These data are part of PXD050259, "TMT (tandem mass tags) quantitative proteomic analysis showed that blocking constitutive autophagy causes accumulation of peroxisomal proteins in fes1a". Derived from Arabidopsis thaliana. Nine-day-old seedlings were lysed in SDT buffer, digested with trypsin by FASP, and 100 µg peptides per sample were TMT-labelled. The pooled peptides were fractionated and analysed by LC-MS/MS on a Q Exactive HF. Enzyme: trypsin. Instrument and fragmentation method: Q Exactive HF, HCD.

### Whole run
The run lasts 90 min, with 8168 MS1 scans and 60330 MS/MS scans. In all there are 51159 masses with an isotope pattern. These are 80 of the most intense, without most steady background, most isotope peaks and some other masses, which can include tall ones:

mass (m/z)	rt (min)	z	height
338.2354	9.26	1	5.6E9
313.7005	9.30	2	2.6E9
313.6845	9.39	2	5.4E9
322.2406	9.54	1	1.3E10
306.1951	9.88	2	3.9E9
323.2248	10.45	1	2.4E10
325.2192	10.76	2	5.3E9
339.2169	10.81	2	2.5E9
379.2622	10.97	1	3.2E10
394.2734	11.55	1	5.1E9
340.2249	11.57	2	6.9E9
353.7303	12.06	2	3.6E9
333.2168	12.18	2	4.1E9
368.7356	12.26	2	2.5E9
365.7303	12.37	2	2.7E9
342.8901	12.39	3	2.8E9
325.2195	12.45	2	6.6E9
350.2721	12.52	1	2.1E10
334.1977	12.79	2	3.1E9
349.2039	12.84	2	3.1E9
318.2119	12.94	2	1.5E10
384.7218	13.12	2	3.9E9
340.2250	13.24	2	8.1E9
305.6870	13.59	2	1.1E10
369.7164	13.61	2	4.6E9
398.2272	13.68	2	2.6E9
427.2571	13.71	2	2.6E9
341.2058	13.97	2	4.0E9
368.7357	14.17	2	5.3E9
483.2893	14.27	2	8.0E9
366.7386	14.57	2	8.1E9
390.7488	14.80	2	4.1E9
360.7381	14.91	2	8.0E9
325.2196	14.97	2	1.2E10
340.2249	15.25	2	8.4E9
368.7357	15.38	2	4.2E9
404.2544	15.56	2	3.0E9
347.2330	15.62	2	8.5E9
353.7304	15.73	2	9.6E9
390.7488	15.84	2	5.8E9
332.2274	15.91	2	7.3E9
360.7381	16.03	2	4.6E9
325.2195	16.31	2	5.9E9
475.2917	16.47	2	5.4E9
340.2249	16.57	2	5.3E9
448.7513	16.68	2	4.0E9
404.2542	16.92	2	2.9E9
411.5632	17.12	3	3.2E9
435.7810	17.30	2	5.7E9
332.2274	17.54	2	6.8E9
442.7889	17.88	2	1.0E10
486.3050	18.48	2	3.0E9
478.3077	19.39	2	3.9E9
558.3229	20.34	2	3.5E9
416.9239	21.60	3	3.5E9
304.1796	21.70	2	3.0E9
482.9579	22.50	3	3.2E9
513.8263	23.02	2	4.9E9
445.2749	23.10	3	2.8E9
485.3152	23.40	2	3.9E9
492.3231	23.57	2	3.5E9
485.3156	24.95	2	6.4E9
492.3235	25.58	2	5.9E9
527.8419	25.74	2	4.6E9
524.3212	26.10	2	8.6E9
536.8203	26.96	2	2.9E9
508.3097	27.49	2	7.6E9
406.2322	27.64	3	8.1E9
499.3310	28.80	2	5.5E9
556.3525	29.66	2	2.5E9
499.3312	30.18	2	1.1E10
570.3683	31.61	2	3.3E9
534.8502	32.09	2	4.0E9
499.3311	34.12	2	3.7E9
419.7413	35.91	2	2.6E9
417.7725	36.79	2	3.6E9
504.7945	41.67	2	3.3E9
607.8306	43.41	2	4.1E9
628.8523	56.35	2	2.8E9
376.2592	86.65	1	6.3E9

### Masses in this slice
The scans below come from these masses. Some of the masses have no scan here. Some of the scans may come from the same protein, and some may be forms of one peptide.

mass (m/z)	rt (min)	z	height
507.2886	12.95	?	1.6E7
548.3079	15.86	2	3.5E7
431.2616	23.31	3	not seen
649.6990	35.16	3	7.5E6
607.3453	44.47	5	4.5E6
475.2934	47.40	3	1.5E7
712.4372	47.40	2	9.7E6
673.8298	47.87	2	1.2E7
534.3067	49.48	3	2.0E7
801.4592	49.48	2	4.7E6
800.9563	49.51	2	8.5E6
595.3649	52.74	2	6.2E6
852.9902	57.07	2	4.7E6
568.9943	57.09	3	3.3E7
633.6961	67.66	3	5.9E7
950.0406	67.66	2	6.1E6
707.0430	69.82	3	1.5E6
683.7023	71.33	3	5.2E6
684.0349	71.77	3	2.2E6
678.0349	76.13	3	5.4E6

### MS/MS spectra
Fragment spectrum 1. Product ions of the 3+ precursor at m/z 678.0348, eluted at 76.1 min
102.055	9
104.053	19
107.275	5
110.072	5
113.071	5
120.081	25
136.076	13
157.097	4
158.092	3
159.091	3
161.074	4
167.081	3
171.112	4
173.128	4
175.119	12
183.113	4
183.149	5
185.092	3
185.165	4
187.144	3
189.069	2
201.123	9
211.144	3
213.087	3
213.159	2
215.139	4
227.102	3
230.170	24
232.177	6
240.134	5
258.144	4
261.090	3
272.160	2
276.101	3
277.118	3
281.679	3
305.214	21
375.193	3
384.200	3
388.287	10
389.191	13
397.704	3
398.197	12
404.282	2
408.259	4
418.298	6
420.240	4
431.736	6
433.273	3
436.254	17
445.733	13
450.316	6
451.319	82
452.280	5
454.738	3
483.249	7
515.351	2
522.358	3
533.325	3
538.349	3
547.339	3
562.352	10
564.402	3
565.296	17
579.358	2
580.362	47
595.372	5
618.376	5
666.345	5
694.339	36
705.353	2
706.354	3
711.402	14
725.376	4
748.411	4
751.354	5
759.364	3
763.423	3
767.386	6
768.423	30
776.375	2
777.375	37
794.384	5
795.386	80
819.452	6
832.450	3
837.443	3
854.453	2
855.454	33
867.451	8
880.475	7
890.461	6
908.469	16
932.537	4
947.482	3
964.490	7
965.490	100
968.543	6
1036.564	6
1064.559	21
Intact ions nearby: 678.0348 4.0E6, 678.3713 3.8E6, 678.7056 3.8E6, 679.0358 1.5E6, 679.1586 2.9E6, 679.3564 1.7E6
Top hit: (+304.21)-MEETIGVISGMEK(+304.21) [99%]
From: Flavonol 3-O-glucosyltransferase (UGT78D2, Q9LFJ8)
Ion assignments:
102.055	E immonium
104.053	M immonium
157.097	internal-GV
161.074	internal-GM-CO
171.112	internal-IG
173.128	internal-IS-CO
183.113	internal-IS-H2O
185.165	internal-VI-CO
187.144	internal-TI-CO
189.069	internal-GM
201.123	internal-IS
213.159	internal-VI
215.139	internal-TI
240.134	internal-ISG-H2O
258.144	internal-ISG
261.090	internal-ME
272.160	internal-TIG
276.101	internal-SGM
281.679	y2-H2O 2+
305.214	cleaved tag
408.259	a1
436.254	b1
451.319	y1
562.352	y2-H2O
565.296	b2
580.362	y2
666.345	a3
694.339	b3
711.402	y3
767.386	a4
768.423	y4
777.375	b4-H2O
795.386	b4
837.443	y5-H2O
855.454	y5
880.475	a5
890.461	b5-H2O
908.469	b5
947.482	b6-H2O
965.490	b6
968.543	y6
1036.564	a7
1064.559	b7

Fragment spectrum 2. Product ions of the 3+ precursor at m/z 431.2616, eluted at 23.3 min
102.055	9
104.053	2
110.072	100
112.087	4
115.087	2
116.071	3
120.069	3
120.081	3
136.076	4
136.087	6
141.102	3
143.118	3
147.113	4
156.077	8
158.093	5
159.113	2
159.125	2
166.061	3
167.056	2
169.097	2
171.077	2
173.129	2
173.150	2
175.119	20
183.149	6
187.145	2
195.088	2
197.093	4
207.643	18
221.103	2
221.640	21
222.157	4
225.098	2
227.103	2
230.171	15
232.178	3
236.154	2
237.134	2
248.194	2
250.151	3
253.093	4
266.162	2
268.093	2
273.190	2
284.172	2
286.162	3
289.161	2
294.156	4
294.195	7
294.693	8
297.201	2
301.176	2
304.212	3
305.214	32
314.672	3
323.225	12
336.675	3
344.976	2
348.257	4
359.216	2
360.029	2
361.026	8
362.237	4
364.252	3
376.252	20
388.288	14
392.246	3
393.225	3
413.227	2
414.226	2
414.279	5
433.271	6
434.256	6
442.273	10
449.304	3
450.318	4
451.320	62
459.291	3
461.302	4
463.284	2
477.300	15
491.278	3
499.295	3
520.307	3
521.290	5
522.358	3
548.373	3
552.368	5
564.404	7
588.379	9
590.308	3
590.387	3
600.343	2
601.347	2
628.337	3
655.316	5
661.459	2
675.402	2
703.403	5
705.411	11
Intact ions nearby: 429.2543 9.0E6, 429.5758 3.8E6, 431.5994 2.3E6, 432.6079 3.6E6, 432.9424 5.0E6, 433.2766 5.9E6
Top hit: no peptide assigned

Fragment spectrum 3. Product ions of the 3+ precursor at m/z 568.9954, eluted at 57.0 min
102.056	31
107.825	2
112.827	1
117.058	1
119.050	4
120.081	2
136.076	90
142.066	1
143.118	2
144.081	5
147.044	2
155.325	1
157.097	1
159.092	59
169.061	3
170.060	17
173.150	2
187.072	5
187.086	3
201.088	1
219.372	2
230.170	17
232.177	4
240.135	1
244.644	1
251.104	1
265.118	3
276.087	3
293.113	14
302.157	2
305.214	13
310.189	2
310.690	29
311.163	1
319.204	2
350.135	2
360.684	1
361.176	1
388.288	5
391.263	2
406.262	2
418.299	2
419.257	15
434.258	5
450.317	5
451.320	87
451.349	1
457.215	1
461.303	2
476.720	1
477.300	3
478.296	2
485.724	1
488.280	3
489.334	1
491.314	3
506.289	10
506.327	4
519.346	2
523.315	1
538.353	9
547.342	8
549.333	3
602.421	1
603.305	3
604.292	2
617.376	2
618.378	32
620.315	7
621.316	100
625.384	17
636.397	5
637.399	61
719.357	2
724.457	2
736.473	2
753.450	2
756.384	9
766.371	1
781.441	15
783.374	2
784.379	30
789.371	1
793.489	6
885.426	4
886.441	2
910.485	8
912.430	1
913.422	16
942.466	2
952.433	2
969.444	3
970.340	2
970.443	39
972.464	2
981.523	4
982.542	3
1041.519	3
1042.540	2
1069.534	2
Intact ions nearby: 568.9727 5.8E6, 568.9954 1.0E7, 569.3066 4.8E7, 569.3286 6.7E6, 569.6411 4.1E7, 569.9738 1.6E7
Top hit: (+304.21)-ELAYEAVSSK(+304.21) [99%]
From: Flavonol 3-O-glucosyltransferase (UGT78D2, Q9LFJ8)
Ion assignments:
102.056	E immonium
136.076	Y immonium
305.214	cleaved tag
406.262	a1
434.258	b1
451.320	y1
519.346	a2
538.353	y2
547.342	b2
618.378	b3
625.384	y3
724.457	y4
753.450	a4
781.441	b4
910.485	b5
981.523	b6
Looks chimeric with: (+304.21)-NSDYEGVWK(+304.21), 3+, precursor 569.31. Ions: b2 506.289, b3 621.316, y2 637.399, y3 736.473, b4 784.379, y4 793.489, b5 913.422, b6 970.443

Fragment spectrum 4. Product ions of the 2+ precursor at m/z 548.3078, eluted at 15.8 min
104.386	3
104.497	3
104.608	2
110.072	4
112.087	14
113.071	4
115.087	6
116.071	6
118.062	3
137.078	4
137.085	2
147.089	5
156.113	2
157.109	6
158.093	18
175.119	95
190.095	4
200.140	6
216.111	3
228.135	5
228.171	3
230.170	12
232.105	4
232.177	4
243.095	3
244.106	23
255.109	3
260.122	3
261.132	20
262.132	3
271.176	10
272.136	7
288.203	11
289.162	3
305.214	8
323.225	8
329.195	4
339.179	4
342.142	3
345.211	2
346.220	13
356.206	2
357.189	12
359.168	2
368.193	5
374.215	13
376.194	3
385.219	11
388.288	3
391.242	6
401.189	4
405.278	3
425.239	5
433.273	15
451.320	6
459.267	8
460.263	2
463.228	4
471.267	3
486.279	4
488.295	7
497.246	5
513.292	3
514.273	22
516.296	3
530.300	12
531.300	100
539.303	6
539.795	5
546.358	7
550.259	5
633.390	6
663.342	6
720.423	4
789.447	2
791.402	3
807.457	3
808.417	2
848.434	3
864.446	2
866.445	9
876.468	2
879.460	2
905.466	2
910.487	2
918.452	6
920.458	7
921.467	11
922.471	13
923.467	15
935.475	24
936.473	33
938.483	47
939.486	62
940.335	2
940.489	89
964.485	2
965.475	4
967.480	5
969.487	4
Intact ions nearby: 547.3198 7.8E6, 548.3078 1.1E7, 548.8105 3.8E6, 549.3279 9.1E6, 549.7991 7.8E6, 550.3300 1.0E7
Top hit: (+304.21)-QLSSSNR [99%]
From: Xaa-Pro dipeptidase (AT9943_LOCUS17037, A0A7G2F8D6)
Ion assignments:
112.087	R-NH3 immonium
157.109	y1-H2O
158.093	y1-NH3
175.119	y1
272.136	y2-NH3
289.162	y2
305.214	cleaved tag
359.168	y3-NH3
376.194	y3
405.278	a1
433.273	b1
463.228	y4
539.303	precursor-H2O 2+
539.795	precursor-NH3 2+
546.358	b2
550.259	y5
633.390	b3
663.342	y6
720.423	b4
789.447	b5-H2O
807.457	b5

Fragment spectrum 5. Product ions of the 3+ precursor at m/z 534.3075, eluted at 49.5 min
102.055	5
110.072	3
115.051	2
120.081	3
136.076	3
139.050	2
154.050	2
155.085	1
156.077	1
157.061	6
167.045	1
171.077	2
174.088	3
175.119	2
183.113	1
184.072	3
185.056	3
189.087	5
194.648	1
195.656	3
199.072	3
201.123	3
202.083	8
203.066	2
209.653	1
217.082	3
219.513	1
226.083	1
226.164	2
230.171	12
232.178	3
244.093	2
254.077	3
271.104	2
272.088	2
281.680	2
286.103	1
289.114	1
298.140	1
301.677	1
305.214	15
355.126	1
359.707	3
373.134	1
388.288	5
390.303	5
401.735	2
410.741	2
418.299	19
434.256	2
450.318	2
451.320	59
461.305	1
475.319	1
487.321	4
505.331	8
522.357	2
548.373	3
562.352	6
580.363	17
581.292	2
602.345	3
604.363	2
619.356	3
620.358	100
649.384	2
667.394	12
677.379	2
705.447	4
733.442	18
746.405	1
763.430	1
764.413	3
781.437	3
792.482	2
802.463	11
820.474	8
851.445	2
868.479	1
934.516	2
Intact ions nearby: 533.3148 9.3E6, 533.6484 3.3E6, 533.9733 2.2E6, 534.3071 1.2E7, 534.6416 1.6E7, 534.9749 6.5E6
Top hit: (+304.21)-LSDLSNSEK(+304.21) [99%]
From: Patellin-3 (PATL3, Q56Z59)
Ion assignments:
102.055	E immonium
174.088	internal-SN-CO
183.113	internal-LS-H2O
184.072	internal-SN-H2O
185.056	internal-SD-H2O
189.087	internal-SE-CO
199.072	internal-SE-H2O
201.123	internal-LS
202.083	internal-SN
203.066	internal-SD
217.082	internal-SE
226.164	y1 2+
271.104	internal-SNS-H2O
281.680	y2-H2O 2+
289.114	internal-SNS
305.214	cleaved tag
390.303	a1
418.299	b1
451.320	y1
487.321	b2-H2O
505.331	b2
562.352	y2-H2O
580.363	y2
602.345	b3-H2O
620.358	b3
649.384	y3-H2O
667.394	y3
705.447	a4
733.442	b4
763.430	y4-H2O
764.413	y4-NH3
781.437	y4
792.482	a5
802.463	b5-H2O
820.474	b5
851.445	y5-NH3
934.516	b6

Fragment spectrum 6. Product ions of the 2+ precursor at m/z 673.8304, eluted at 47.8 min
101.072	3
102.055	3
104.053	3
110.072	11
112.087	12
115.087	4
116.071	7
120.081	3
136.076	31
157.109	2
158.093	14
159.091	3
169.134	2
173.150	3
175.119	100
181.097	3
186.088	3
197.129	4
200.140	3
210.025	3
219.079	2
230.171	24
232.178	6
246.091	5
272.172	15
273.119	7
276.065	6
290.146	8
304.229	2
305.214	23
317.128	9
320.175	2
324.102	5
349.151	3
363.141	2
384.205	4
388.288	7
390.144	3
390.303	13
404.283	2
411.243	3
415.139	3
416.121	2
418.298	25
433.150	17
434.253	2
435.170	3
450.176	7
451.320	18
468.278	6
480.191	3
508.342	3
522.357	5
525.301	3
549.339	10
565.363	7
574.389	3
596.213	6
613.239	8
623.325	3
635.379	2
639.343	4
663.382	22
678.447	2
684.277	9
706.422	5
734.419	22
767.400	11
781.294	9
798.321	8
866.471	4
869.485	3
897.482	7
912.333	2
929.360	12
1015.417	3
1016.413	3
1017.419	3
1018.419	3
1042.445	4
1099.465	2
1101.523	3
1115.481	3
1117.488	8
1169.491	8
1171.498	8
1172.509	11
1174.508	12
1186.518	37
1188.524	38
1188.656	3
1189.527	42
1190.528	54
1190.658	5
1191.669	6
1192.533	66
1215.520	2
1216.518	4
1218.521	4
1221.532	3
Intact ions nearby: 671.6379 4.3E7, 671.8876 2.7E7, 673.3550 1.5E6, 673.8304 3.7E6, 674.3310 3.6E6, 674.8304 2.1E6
Top hit: (+304.21)-LMNAYC(+57.02)DR [99%]
From: Small ubiquitin-related modifier 2 (SUMO2, Q9FLP6) (or a close relative)
Ion assignments:
104.053	M immonium
112.087	R-NH3 immonium
136.076	Y immonium
157.109	y1-H2O
158.093	y1-NH3
175.119	y1
273.119	y2-NH3
290.146	y2
305.214	cleaved tag
317.128	internal-MNA
349.151	internal-NAY
390.303	a1
418.298	b1
433.150	y3-NH3
450.176	y3
480.191	internal-MNAY
549.339	b2
596.213	y4-NH3
613.239	y4
663.382	b3
684.277	y5
706.422	a4
734.419	b4
781.294	y6-NH3
798.321	y6
869.485	a5
897.482	b5
912.333	y7-NH3
929.360	y7

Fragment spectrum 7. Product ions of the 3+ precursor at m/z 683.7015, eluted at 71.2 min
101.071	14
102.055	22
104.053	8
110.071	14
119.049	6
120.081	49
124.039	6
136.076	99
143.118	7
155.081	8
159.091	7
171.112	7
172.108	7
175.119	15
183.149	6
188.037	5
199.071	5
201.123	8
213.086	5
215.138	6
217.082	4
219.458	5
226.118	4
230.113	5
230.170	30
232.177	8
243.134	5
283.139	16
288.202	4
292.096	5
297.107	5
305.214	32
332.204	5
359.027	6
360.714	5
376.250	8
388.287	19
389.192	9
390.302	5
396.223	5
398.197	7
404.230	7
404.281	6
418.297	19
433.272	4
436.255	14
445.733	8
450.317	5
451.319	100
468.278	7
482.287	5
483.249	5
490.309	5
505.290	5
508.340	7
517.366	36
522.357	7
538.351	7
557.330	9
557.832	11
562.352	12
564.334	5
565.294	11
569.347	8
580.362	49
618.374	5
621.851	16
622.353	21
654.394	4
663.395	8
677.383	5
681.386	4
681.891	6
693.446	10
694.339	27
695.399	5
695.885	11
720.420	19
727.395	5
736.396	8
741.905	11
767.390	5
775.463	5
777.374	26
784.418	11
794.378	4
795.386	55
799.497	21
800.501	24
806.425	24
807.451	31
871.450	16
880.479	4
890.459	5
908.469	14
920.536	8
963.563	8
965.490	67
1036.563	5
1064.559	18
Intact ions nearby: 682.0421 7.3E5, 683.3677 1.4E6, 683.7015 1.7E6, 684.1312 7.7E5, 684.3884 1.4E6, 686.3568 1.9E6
Top hit: (+304.21)-MEETIGVISGM(+15.99)EK(+304.21) as its M+1 isotope [99%]
From: Flavonol 3-O-glucosyltransferase (UGT78D2, Q9LFJ8)
Ion assignments:
102.055	E immonium
104.053	M immonium
292.096	internal-SGM(+15.99)
305.214	cleaved tag
436.255	b1
451.319	y1
562.352	y2-H2O
565.294	b2
580.362	y2
663.395	y3-CH4SO
694.339	b3
720.420	y4-CH4SO
727.395	y3
767.390	y4-NH3
777.374	b4-H2O
784.418	y4
795.386	b4
807.451	y5-CH4SO
871.450	y5
880.479	a5
890.459	b5-H2O
908.469	b5
920.536	y6-CH4SO
965.490	b6
1036.563	a7
1064.559	b7

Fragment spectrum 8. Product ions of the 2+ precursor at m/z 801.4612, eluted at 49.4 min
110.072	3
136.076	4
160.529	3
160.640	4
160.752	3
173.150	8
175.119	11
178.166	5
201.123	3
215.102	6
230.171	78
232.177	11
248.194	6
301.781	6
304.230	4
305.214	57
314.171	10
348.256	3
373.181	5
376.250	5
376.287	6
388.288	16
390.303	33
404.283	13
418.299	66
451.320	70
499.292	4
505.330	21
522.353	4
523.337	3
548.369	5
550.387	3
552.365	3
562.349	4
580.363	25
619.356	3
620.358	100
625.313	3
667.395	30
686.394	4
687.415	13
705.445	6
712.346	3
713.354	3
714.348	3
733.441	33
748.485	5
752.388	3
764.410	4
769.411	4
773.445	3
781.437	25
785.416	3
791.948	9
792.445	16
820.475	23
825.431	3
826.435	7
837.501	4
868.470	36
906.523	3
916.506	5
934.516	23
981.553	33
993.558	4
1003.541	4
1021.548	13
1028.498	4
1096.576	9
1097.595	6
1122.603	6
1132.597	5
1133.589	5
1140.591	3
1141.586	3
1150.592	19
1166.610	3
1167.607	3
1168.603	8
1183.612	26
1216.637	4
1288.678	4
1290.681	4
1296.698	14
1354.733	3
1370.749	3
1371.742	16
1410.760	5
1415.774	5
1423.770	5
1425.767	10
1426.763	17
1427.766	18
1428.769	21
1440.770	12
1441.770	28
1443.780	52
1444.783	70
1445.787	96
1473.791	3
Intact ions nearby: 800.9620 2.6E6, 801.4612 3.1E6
Top hit: (+304.21)-LSDLSNSEK(+304.21) as its M+1 isotope [99%]
From: Patellin-3 (PATL3, Q56Z59)
Ion assignments:
201.123	internal-LS
305.214	cleaved tag
390.303	a1
418.299	b1
451.320	y1
505.330	b2
562.349	y2-H2O
580.363	y2
620.358	b3
667.395	y3
705.445	a4
733.441	b4
764.410	y4-NH3
781.437	y4
791.948	precursor-H2O 2+
792.445	precursor-NH3 2+
820.475	b5
868.470	y5
906.523	a6
916.506	b6-H2O
934.516	b6
981.553	y6
993.558	a7
1003.541	b7-H2O
1021.548	b7
1096.576	y7
1122.603	a8
1150.592	b8
1183.612	y8

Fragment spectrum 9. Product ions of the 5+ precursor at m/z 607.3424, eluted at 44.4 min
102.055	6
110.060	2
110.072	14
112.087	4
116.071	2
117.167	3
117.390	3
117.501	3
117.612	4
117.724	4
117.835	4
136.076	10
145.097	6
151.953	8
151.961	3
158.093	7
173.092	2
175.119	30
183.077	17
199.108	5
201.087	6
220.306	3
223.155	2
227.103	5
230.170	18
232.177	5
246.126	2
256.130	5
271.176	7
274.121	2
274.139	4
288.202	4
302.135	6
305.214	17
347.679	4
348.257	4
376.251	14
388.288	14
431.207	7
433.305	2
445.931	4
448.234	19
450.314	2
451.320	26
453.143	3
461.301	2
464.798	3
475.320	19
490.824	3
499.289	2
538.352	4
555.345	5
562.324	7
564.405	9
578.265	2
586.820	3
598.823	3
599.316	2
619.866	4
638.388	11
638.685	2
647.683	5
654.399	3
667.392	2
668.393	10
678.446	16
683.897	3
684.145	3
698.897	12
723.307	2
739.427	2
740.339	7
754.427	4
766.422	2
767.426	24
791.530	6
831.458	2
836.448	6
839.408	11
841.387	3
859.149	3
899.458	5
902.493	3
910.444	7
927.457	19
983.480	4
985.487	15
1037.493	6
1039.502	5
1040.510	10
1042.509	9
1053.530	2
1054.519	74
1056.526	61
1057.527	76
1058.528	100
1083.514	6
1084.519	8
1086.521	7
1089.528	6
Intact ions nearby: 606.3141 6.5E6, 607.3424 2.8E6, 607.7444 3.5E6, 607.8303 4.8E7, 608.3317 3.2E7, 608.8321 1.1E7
Top hit: (+42.01)-SATPEEDK(+304.21)K(+304.21)PDQGAHINLK(+304.21) [90%]
From: Small ubiquitin-related modifier 2 (SUMO2, Q9FLP6)
Ion assignments:
102.055	a1
110.072	H immonium
173.092	a2
183.077	b2-H2O
201.087	b2
274.139	a3
302.135	b3
305.214	cleaved tag
451.320	y1
464.798	y5 2+
564.405	y2
678.446	y3
698.897	y10 2+
791.530	y4
Looks chimeric with: (+304.21)-AVYEC(+57.02)LR, 2+, precursor 607.83. Ions: y1 175.119, y2 288.202, y3 448.234, b2 475.320, b3 638.388, y5 740.339, b4 767.426, y6 839.408, b5 927.457

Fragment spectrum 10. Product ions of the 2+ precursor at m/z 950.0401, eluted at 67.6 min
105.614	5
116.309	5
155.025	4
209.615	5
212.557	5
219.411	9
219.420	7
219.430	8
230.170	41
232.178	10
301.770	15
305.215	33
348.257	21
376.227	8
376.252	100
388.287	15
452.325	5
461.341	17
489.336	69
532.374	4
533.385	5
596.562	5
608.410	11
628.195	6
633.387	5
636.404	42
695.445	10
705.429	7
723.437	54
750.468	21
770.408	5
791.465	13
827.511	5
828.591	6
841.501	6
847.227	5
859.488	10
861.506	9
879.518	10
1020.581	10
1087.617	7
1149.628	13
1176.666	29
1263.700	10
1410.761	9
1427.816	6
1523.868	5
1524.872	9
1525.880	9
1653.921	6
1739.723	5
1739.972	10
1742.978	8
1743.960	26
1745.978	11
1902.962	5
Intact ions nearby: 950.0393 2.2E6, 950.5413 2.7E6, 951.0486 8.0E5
Top hit: (+304.21)-AIFSPEAEK(+304.21)VEA [99%]
From: UMP-CMP kinase 3 (UMK3, O04905)
Ion assignments:
305.215	cleaved tag
348.257	a1
376.252	b1
461.341	a2
489.336	b2
608.410	a3
636.404	b3
695.445	a4
705.429	b4-H2O
723.437	b4
750.468	y4
791.465	b9 2+
859.488	internal-PEAEK(+304.21)
861.506	y5-H2O
879.518	y5
1020.581	b7
1149.628	b8
1176.666	y8
1263.700	y9
1410.761	y10
1523.868	y11
1524.872	y11 isotope
1525.880	y11 2nd isotope

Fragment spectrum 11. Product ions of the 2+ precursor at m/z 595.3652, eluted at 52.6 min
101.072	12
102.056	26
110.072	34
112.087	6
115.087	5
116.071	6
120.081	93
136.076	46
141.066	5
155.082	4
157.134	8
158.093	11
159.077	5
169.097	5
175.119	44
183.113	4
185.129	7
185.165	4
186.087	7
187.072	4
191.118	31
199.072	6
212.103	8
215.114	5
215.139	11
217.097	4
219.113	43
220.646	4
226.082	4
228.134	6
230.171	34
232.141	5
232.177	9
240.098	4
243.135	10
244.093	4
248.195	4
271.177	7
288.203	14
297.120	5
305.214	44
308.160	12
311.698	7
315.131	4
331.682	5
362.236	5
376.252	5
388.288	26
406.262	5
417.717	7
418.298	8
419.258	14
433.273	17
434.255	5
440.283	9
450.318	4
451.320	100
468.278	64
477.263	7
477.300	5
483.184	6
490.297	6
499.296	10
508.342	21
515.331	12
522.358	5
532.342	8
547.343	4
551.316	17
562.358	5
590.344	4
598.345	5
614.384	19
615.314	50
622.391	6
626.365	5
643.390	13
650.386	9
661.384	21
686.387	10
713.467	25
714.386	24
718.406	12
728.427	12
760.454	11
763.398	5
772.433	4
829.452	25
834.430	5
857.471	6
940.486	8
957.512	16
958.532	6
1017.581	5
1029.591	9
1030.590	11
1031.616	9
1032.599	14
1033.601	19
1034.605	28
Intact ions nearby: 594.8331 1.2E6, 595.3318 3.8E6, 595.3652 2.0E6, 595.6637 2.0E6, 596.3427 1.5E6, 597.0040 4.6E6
Top hit: (+304.21)-GDLAVVVGR [90%]
From: Nucleoside diphosphate kinase (At4g23895, F4JPD8)
Ion assignments:
112.087	R-NH3 immonium
158.093	y1-NH3
175.119	y1
215.114	y2-NH3
232.141	y2
305.214	cleaved tag
362.236	b1
477.263	b2
562.358	a3
590.344	b3
661.384	b4
713.467	y7
760.454	b5
Looks chimeric with: (+304.21)-YM(+15.99)VIQGEQGAVIR, 3+, precursor 595.33. Ions: y2 288.203, y5 515.331, b2 615.314, y6 643.390, b3 714.386, y7 772.433, y8 829.452, y9 957.512

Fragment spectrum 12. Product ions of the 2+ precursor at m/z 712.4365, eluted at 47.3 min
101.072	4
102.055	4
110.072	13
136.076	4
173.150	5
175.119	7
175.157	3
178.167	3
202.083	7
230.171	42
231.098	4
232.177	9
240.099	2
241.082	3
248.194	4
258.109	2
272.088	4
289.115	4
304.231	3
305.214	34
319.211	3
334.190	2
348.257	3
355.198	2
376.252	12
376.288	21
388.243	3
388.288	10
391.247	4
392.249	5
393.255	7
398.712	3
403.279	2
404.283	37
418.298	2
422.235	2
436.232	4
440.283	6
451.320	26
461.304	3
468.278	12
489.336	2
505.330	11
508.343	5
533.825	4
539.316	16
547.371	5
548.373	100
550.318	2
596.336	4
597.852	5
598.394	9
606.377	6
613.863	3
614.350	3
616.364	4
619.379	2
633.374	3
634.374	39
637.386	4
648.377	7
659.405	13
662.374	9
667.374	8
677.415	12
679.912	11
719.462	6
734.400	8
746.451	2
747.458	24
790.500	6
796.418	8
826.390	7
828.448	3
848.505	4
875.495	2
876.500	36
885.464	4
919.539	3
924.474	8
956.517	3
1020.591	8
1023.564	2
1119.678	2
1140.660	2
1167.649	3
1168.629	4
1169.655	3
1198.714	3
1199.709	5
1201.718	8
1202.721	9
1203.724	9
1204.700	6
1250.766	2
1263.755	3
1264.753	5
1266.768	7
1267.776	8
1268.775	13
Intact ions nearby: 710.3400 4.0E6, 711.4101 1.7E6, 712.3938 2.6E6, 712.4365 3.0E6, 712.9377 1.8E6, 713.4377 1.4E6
Top hit: (+304.21)-VTEIEPK(+304.21) [98%]
From: UMP-CMP kinase 3 (UMK3, O04905)
Ion assignments:
102.055	E immonium
231.098	internal-TE
305.214	cleaved tag
376.288	a1
404.283	b1
451.320	y1
505.330	b2
548.373	y2
606.377	a3
616.364	b3-H2O
634.374	b3
659.405	y3-H2O
677.415	y3
719.462	a4
747.458	b4
790.500	y4
848.505	a5
876.500	b5
919.539	y5
1020.591	y6

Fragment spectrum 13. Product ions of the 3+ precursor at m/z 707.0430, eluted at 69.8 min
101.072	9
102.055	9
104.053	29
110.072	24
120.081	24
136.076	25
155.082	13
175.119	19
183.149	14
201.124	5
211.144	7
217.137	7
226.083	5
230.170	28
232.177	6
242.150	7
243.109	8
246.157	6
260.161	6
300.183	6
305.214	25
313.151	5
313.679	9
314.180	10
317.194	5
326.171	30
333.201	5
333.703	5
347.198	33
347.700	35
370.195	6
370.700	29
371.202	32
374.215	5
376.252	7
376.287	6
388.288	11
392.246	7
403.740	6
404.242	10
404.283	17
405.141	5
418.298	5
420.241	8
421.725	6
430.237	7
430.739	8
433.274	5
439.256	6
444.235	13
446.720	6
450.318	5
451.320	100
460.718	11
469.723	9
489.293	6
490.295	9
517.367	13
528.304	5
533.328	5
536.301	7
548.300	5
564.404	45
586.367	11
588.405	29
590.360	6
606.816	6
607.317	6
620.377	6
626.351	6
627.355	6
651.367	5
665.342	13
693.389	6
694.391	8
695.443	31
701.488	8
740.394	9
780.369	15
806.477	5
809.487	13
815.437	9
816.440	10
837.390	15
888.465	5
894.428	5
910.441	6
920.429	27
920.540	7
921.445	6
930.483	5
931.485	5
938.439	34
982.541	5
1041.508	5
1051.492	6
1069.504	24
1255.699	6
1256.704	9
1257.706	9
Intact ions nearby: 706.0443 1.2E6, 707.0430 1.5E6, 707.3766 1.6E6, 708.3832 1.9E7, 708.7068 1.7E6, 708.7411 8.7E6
Top hit: (+304.21)-SGSEN(+0.98)GTMIQNMIK(+304.21) [99%]
From: UMP-CMP kinase 3 (UMK3, O04905)
Ion assignments:
101.072	Q immonium
102.055	E immonium
104.053	M immonium
305.214	cleaved tag
392.246	b1
405.141	internal-N(+0.98)GTM
451.320	y1
536.301	b3
564.404	y2
665.342	b4
695.443	y3
780.369	b5
809.487	y4
837.390	b6
910.441	a7
920.429	b7-H2O
938.439	b7

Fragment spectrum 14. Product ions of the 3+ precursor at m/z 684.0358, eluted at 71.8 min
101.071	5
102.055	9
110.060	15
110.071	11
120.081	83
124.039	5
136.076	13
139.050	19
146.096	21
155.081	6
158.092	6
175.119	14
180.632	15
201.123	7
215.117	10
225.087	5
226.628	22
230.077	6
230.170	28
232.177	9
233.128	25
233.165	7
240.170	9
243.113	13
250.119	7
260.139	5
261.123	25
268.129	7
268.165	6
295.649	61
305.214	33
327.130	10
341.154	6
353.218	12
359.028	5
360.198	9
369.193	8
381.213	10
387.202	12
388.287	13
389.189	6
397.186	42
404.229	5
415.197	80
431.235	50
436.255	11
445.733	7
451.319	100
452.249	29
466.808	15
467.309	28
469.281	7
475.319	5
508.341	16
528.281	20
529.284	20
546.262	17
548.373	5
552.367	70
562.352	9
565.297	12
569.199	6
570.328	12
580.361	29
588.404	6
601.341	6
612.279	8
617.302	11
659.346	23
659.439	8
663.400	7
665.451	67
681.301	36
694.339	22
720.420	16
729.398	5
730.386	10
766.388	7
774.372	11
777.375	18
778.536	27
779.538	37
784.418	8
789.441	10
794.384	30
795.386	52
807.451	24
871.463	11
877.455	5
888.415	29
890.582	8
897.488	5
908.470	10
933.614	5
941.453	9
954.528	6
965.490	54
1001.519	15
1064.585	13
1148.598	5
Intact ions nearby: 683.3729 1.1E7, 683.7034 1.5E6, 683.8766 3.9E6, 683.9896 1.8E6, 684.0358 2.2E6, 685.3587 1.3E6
Top hit: (+304.21)-MEETIGVISGM(+15.99)EK(+304.21) as its M+2 isotope [99%]
From: Flavonol 3-O-glucosyltransferase (UGT78D2, Q9LFJ8)
Ion assignments:
102.055	E immonium
305.214	cleaved tag
436.255	b1
451.319	y1
562.352	y2-H2O
565.297	b2
580.361	y2
663.400	y3-CH4SO
694.339	b3
720.420	y4-CH4SO
777.375	b4-H2O
784.418	y4
795.386	b4
807.451	y5-CH4SO
908.470	b5
965.490	b6

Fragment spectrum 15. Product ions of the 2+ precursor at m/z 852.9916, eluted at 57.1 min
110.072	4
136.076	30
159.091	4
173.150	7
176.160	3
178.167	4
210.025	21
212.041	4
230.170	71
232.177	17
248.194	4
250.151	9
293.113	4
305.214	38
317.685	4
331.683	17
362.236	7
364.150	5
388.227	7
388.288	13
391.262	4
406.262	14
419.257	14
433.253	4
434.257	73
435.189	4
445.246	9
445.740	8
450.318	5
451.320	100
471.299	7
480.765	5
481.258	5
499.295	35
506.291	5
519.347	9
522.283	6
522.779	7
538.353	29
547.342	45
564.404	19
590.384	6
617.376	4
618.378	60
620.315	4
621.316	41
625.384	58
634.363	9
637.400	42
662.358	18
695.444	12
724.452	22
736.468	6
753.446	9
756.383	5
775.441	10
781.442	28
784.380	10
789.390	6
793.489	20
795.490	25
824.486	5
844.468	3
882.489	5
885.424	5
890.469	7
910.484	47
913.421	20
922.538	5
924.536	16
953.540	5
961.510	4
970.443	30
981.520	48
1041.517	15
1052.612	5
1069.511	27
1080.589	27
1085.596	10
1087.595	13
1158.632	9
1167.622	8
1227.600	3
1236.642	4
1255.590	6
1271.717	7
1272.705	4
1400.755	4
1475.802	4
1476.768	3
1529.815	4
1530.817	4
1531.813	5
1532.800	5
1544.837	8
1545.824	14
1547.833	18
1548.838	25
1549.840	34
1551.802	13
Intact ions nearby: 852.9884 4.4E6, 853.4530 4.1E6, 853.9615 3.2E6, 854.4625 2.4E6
The same neutral mass as scan 3, at another charge and at about the same time. Shared peaks include that scan's b3, b4, b5, b6, y1, y2, y3 and y4.
Top hit: (+304.21)-ELAYEAVSSK(+304.21) [99%]
From: Flavonol 3-O-glucosyltransferase (UGT78D2, Q9LFJ8)
Ion assignments:
136.076	Y immonium
293.113	internal-YE
305.214	cleaved tag
364.150	internal-AYE
406.262	a1
434.257	b1
435.189	internal-AYEA
451.320	y1
519.347	a2
538.353	y2
547.342	b2
590.384	a3
618.378	b3
625.384	y3
724.452	y4
753.446	a4
781.442	b4
795.490	y5
844.468	precursor-NH3 2+
882.489	a5
910.484	b5
924.536	y6
981.520	b6
1080.589	b7
1087.595	y7
1158.632	y8
1167.622	b8
1236.642	b9-H2O
1271.717	y9
Looks chimeric with: (+304.21)-NSDYEGVWK(+304.21), 2+, precursor 853.46. Ions: b2 506.291, b3 621.316, y2 637.400, y3 736.468, b4 784.380, y4 793.489, b5 913.421, y5 922.538, b6 970.443, b7 1069.511, y6 1085.596, b8 1255.590

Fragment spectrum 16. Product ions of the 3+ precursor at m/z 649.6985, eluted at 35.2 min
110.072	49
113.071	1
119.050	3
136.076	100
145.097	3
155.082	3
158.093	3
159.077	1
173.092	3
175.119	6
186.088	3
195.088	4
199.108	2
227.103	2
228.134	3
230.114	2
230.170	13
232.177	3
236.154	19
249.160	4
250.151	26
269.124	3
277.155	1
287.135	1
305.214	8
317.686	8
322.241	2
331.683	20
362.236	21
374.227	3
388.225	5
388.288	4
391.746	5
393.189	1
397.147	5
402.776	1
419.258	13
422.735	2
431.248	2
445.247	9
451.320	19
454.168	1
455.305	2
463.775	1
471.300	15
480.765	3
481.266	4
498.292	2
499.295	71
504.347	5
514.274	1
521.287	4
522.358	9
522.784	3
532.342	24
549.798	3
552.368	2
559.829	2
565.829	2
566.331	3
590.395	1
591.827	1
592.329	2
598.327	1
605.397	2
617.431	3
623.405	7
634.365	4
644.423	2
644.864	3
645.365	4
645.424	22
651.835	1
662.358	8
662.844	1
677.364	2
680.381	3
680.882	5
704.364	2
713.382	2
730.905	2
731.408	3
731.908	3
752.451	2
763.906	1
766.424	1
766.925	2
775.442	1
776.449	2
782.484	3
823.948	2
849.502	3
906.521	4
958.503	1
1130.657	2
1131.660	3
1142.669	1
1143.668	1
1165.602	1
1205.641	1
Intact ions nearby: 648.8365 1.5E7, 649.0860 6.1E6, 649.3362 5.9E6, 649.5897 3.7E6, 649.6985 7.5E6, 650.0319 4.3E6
Top hit: (+304.21)-NIIHGSDGPETAK(+304.21) [99%]
From: Nucleoside diphosphate kinase (At4g23895, F4JPD8) (or a close relative)
Ion assignments:
110.072	H immonium
305.214	cleaved tag
391.746	b4 2+
397.147	internal-HGSD
419.258	b1
451.320	y1
463.775	b6 2+
504.347	a2
521.287	b7 2+
522.358	y2
532.342	b2
549.798	b8 2+
598.327	b9 2+
605.397	y3-H2O
617.431	a3
623.405	y3
645.424	b3
651.835	y10 2+
662.844	b10 2+
704.364	b11-H2O 2+
752.451	y4
782.484	b4
849.502	y5
906.521	y6
1165.602	y9

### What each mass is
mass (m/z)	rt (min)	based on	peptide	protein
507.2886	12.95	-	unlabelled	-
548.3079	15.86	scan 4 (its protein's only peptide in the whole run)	(+304.21)-QLSSSNR	Xaa-Pro dipeptidase (A0A7G2F8D6) (rests on one peptide)
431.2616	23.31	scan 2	unlabelled	-
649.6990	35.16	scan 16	(+304.21)-NIIHGSDGPETAK(+304.21)	Nucleoside diphosphate kinase (F4JPD8) (or a close relative)
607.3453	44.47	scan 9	(+42.01)-SATPEEDK(+304.21)K(+304.21)PDQGAHINLK(+304.21)	SUMO2
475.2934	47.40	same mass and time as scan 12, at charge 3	(+304.21)-VTEIEPK(+304.21)	UMK3
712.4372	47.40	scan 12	(+304.21)-VTEIEPK(+304.21)	UMK3
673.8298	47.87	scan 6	(+304.21)-LMNAYC(+57.02)DR	SUMO2 (or a close relative)
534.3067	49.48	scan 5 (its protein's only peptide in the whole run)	(+304.21)-LSDLSNSEK(+304.21)	PATL3 (rests on one peptide)
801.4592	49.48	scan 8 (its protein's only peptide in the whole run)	(+304.21)-LSDLSNSEK(+304.21) as its M+1 isotope	PATL3 (rests on one peptide)
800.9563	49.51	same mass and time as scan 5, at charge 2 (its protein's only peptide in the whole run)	(+304.21)-LSDLSNSEK(+304.21)	PATL3 (rests on one peptide)
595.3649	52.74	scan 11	(+304.21)-GDLAVVVGR	Nucleoside diphosphate kinase (F4JPD8)
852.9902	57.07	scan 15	(+304.21)-ELAYEAVSSK(+304.21)	UGT78D2
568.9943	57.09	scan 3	(+304.21)-ELAYEAVSSK(+304.21)	UGT78D2
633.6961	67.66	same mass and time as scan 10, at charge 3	(+304.21)-AIFSPEAEK(+304.21)VEA	UMK3
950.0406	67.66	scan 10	(+304.21)-AIFSPEAEK(+304.21)VEA	UMK3
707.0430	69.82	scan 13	(+304.21)-SGSEN(+0.98)GTMIQNMIK(+304.21)	UMK3
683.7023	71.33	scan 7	(+304.21)-MEETIGVISGM(+15.99)EK(+304.21) as its M+1 isotope	UGT78D2
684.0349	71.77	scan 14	(+304.21)-MEETIGVISGM(+15.99)EK(+304.21) as its M+2 isotope	UGT78D2
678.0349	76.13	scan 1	(+304.21)-MEETIGVISGMEK(+304.21)	UGT78D2

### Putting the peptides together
- Scans 1, 3, 7, 14 and 15: 2 peptides of Flavonol 3-O-glucosyltransferase (UGT78D2, Q9LFJ8). These scans cover residues 173-185 and 433-442 of its 460 residues.
- Scans 6 and 9: 2 peptides of Small ubiquitin-related modifier 2 (SUMO2, Q9FLP6). These scans cover residues 2-20 and 42-49 of its 103 residues. 1 of the peptides could also come from a close relative.
- Scans 10, 12 and 13: 3 peptides of UMP-CMP kinase 3 (UMK3, O04905). These scans cover residues 55-68, 112-118 and 191-202 of its 202 residues.
- Scans 11 and 16: 2 peptides of Nucleoside diphosphate kinase (At4g23895, F4JPD8). These scans cover residues 419-440 of its 467 residues. 1 of the peptides could also come from a close relative.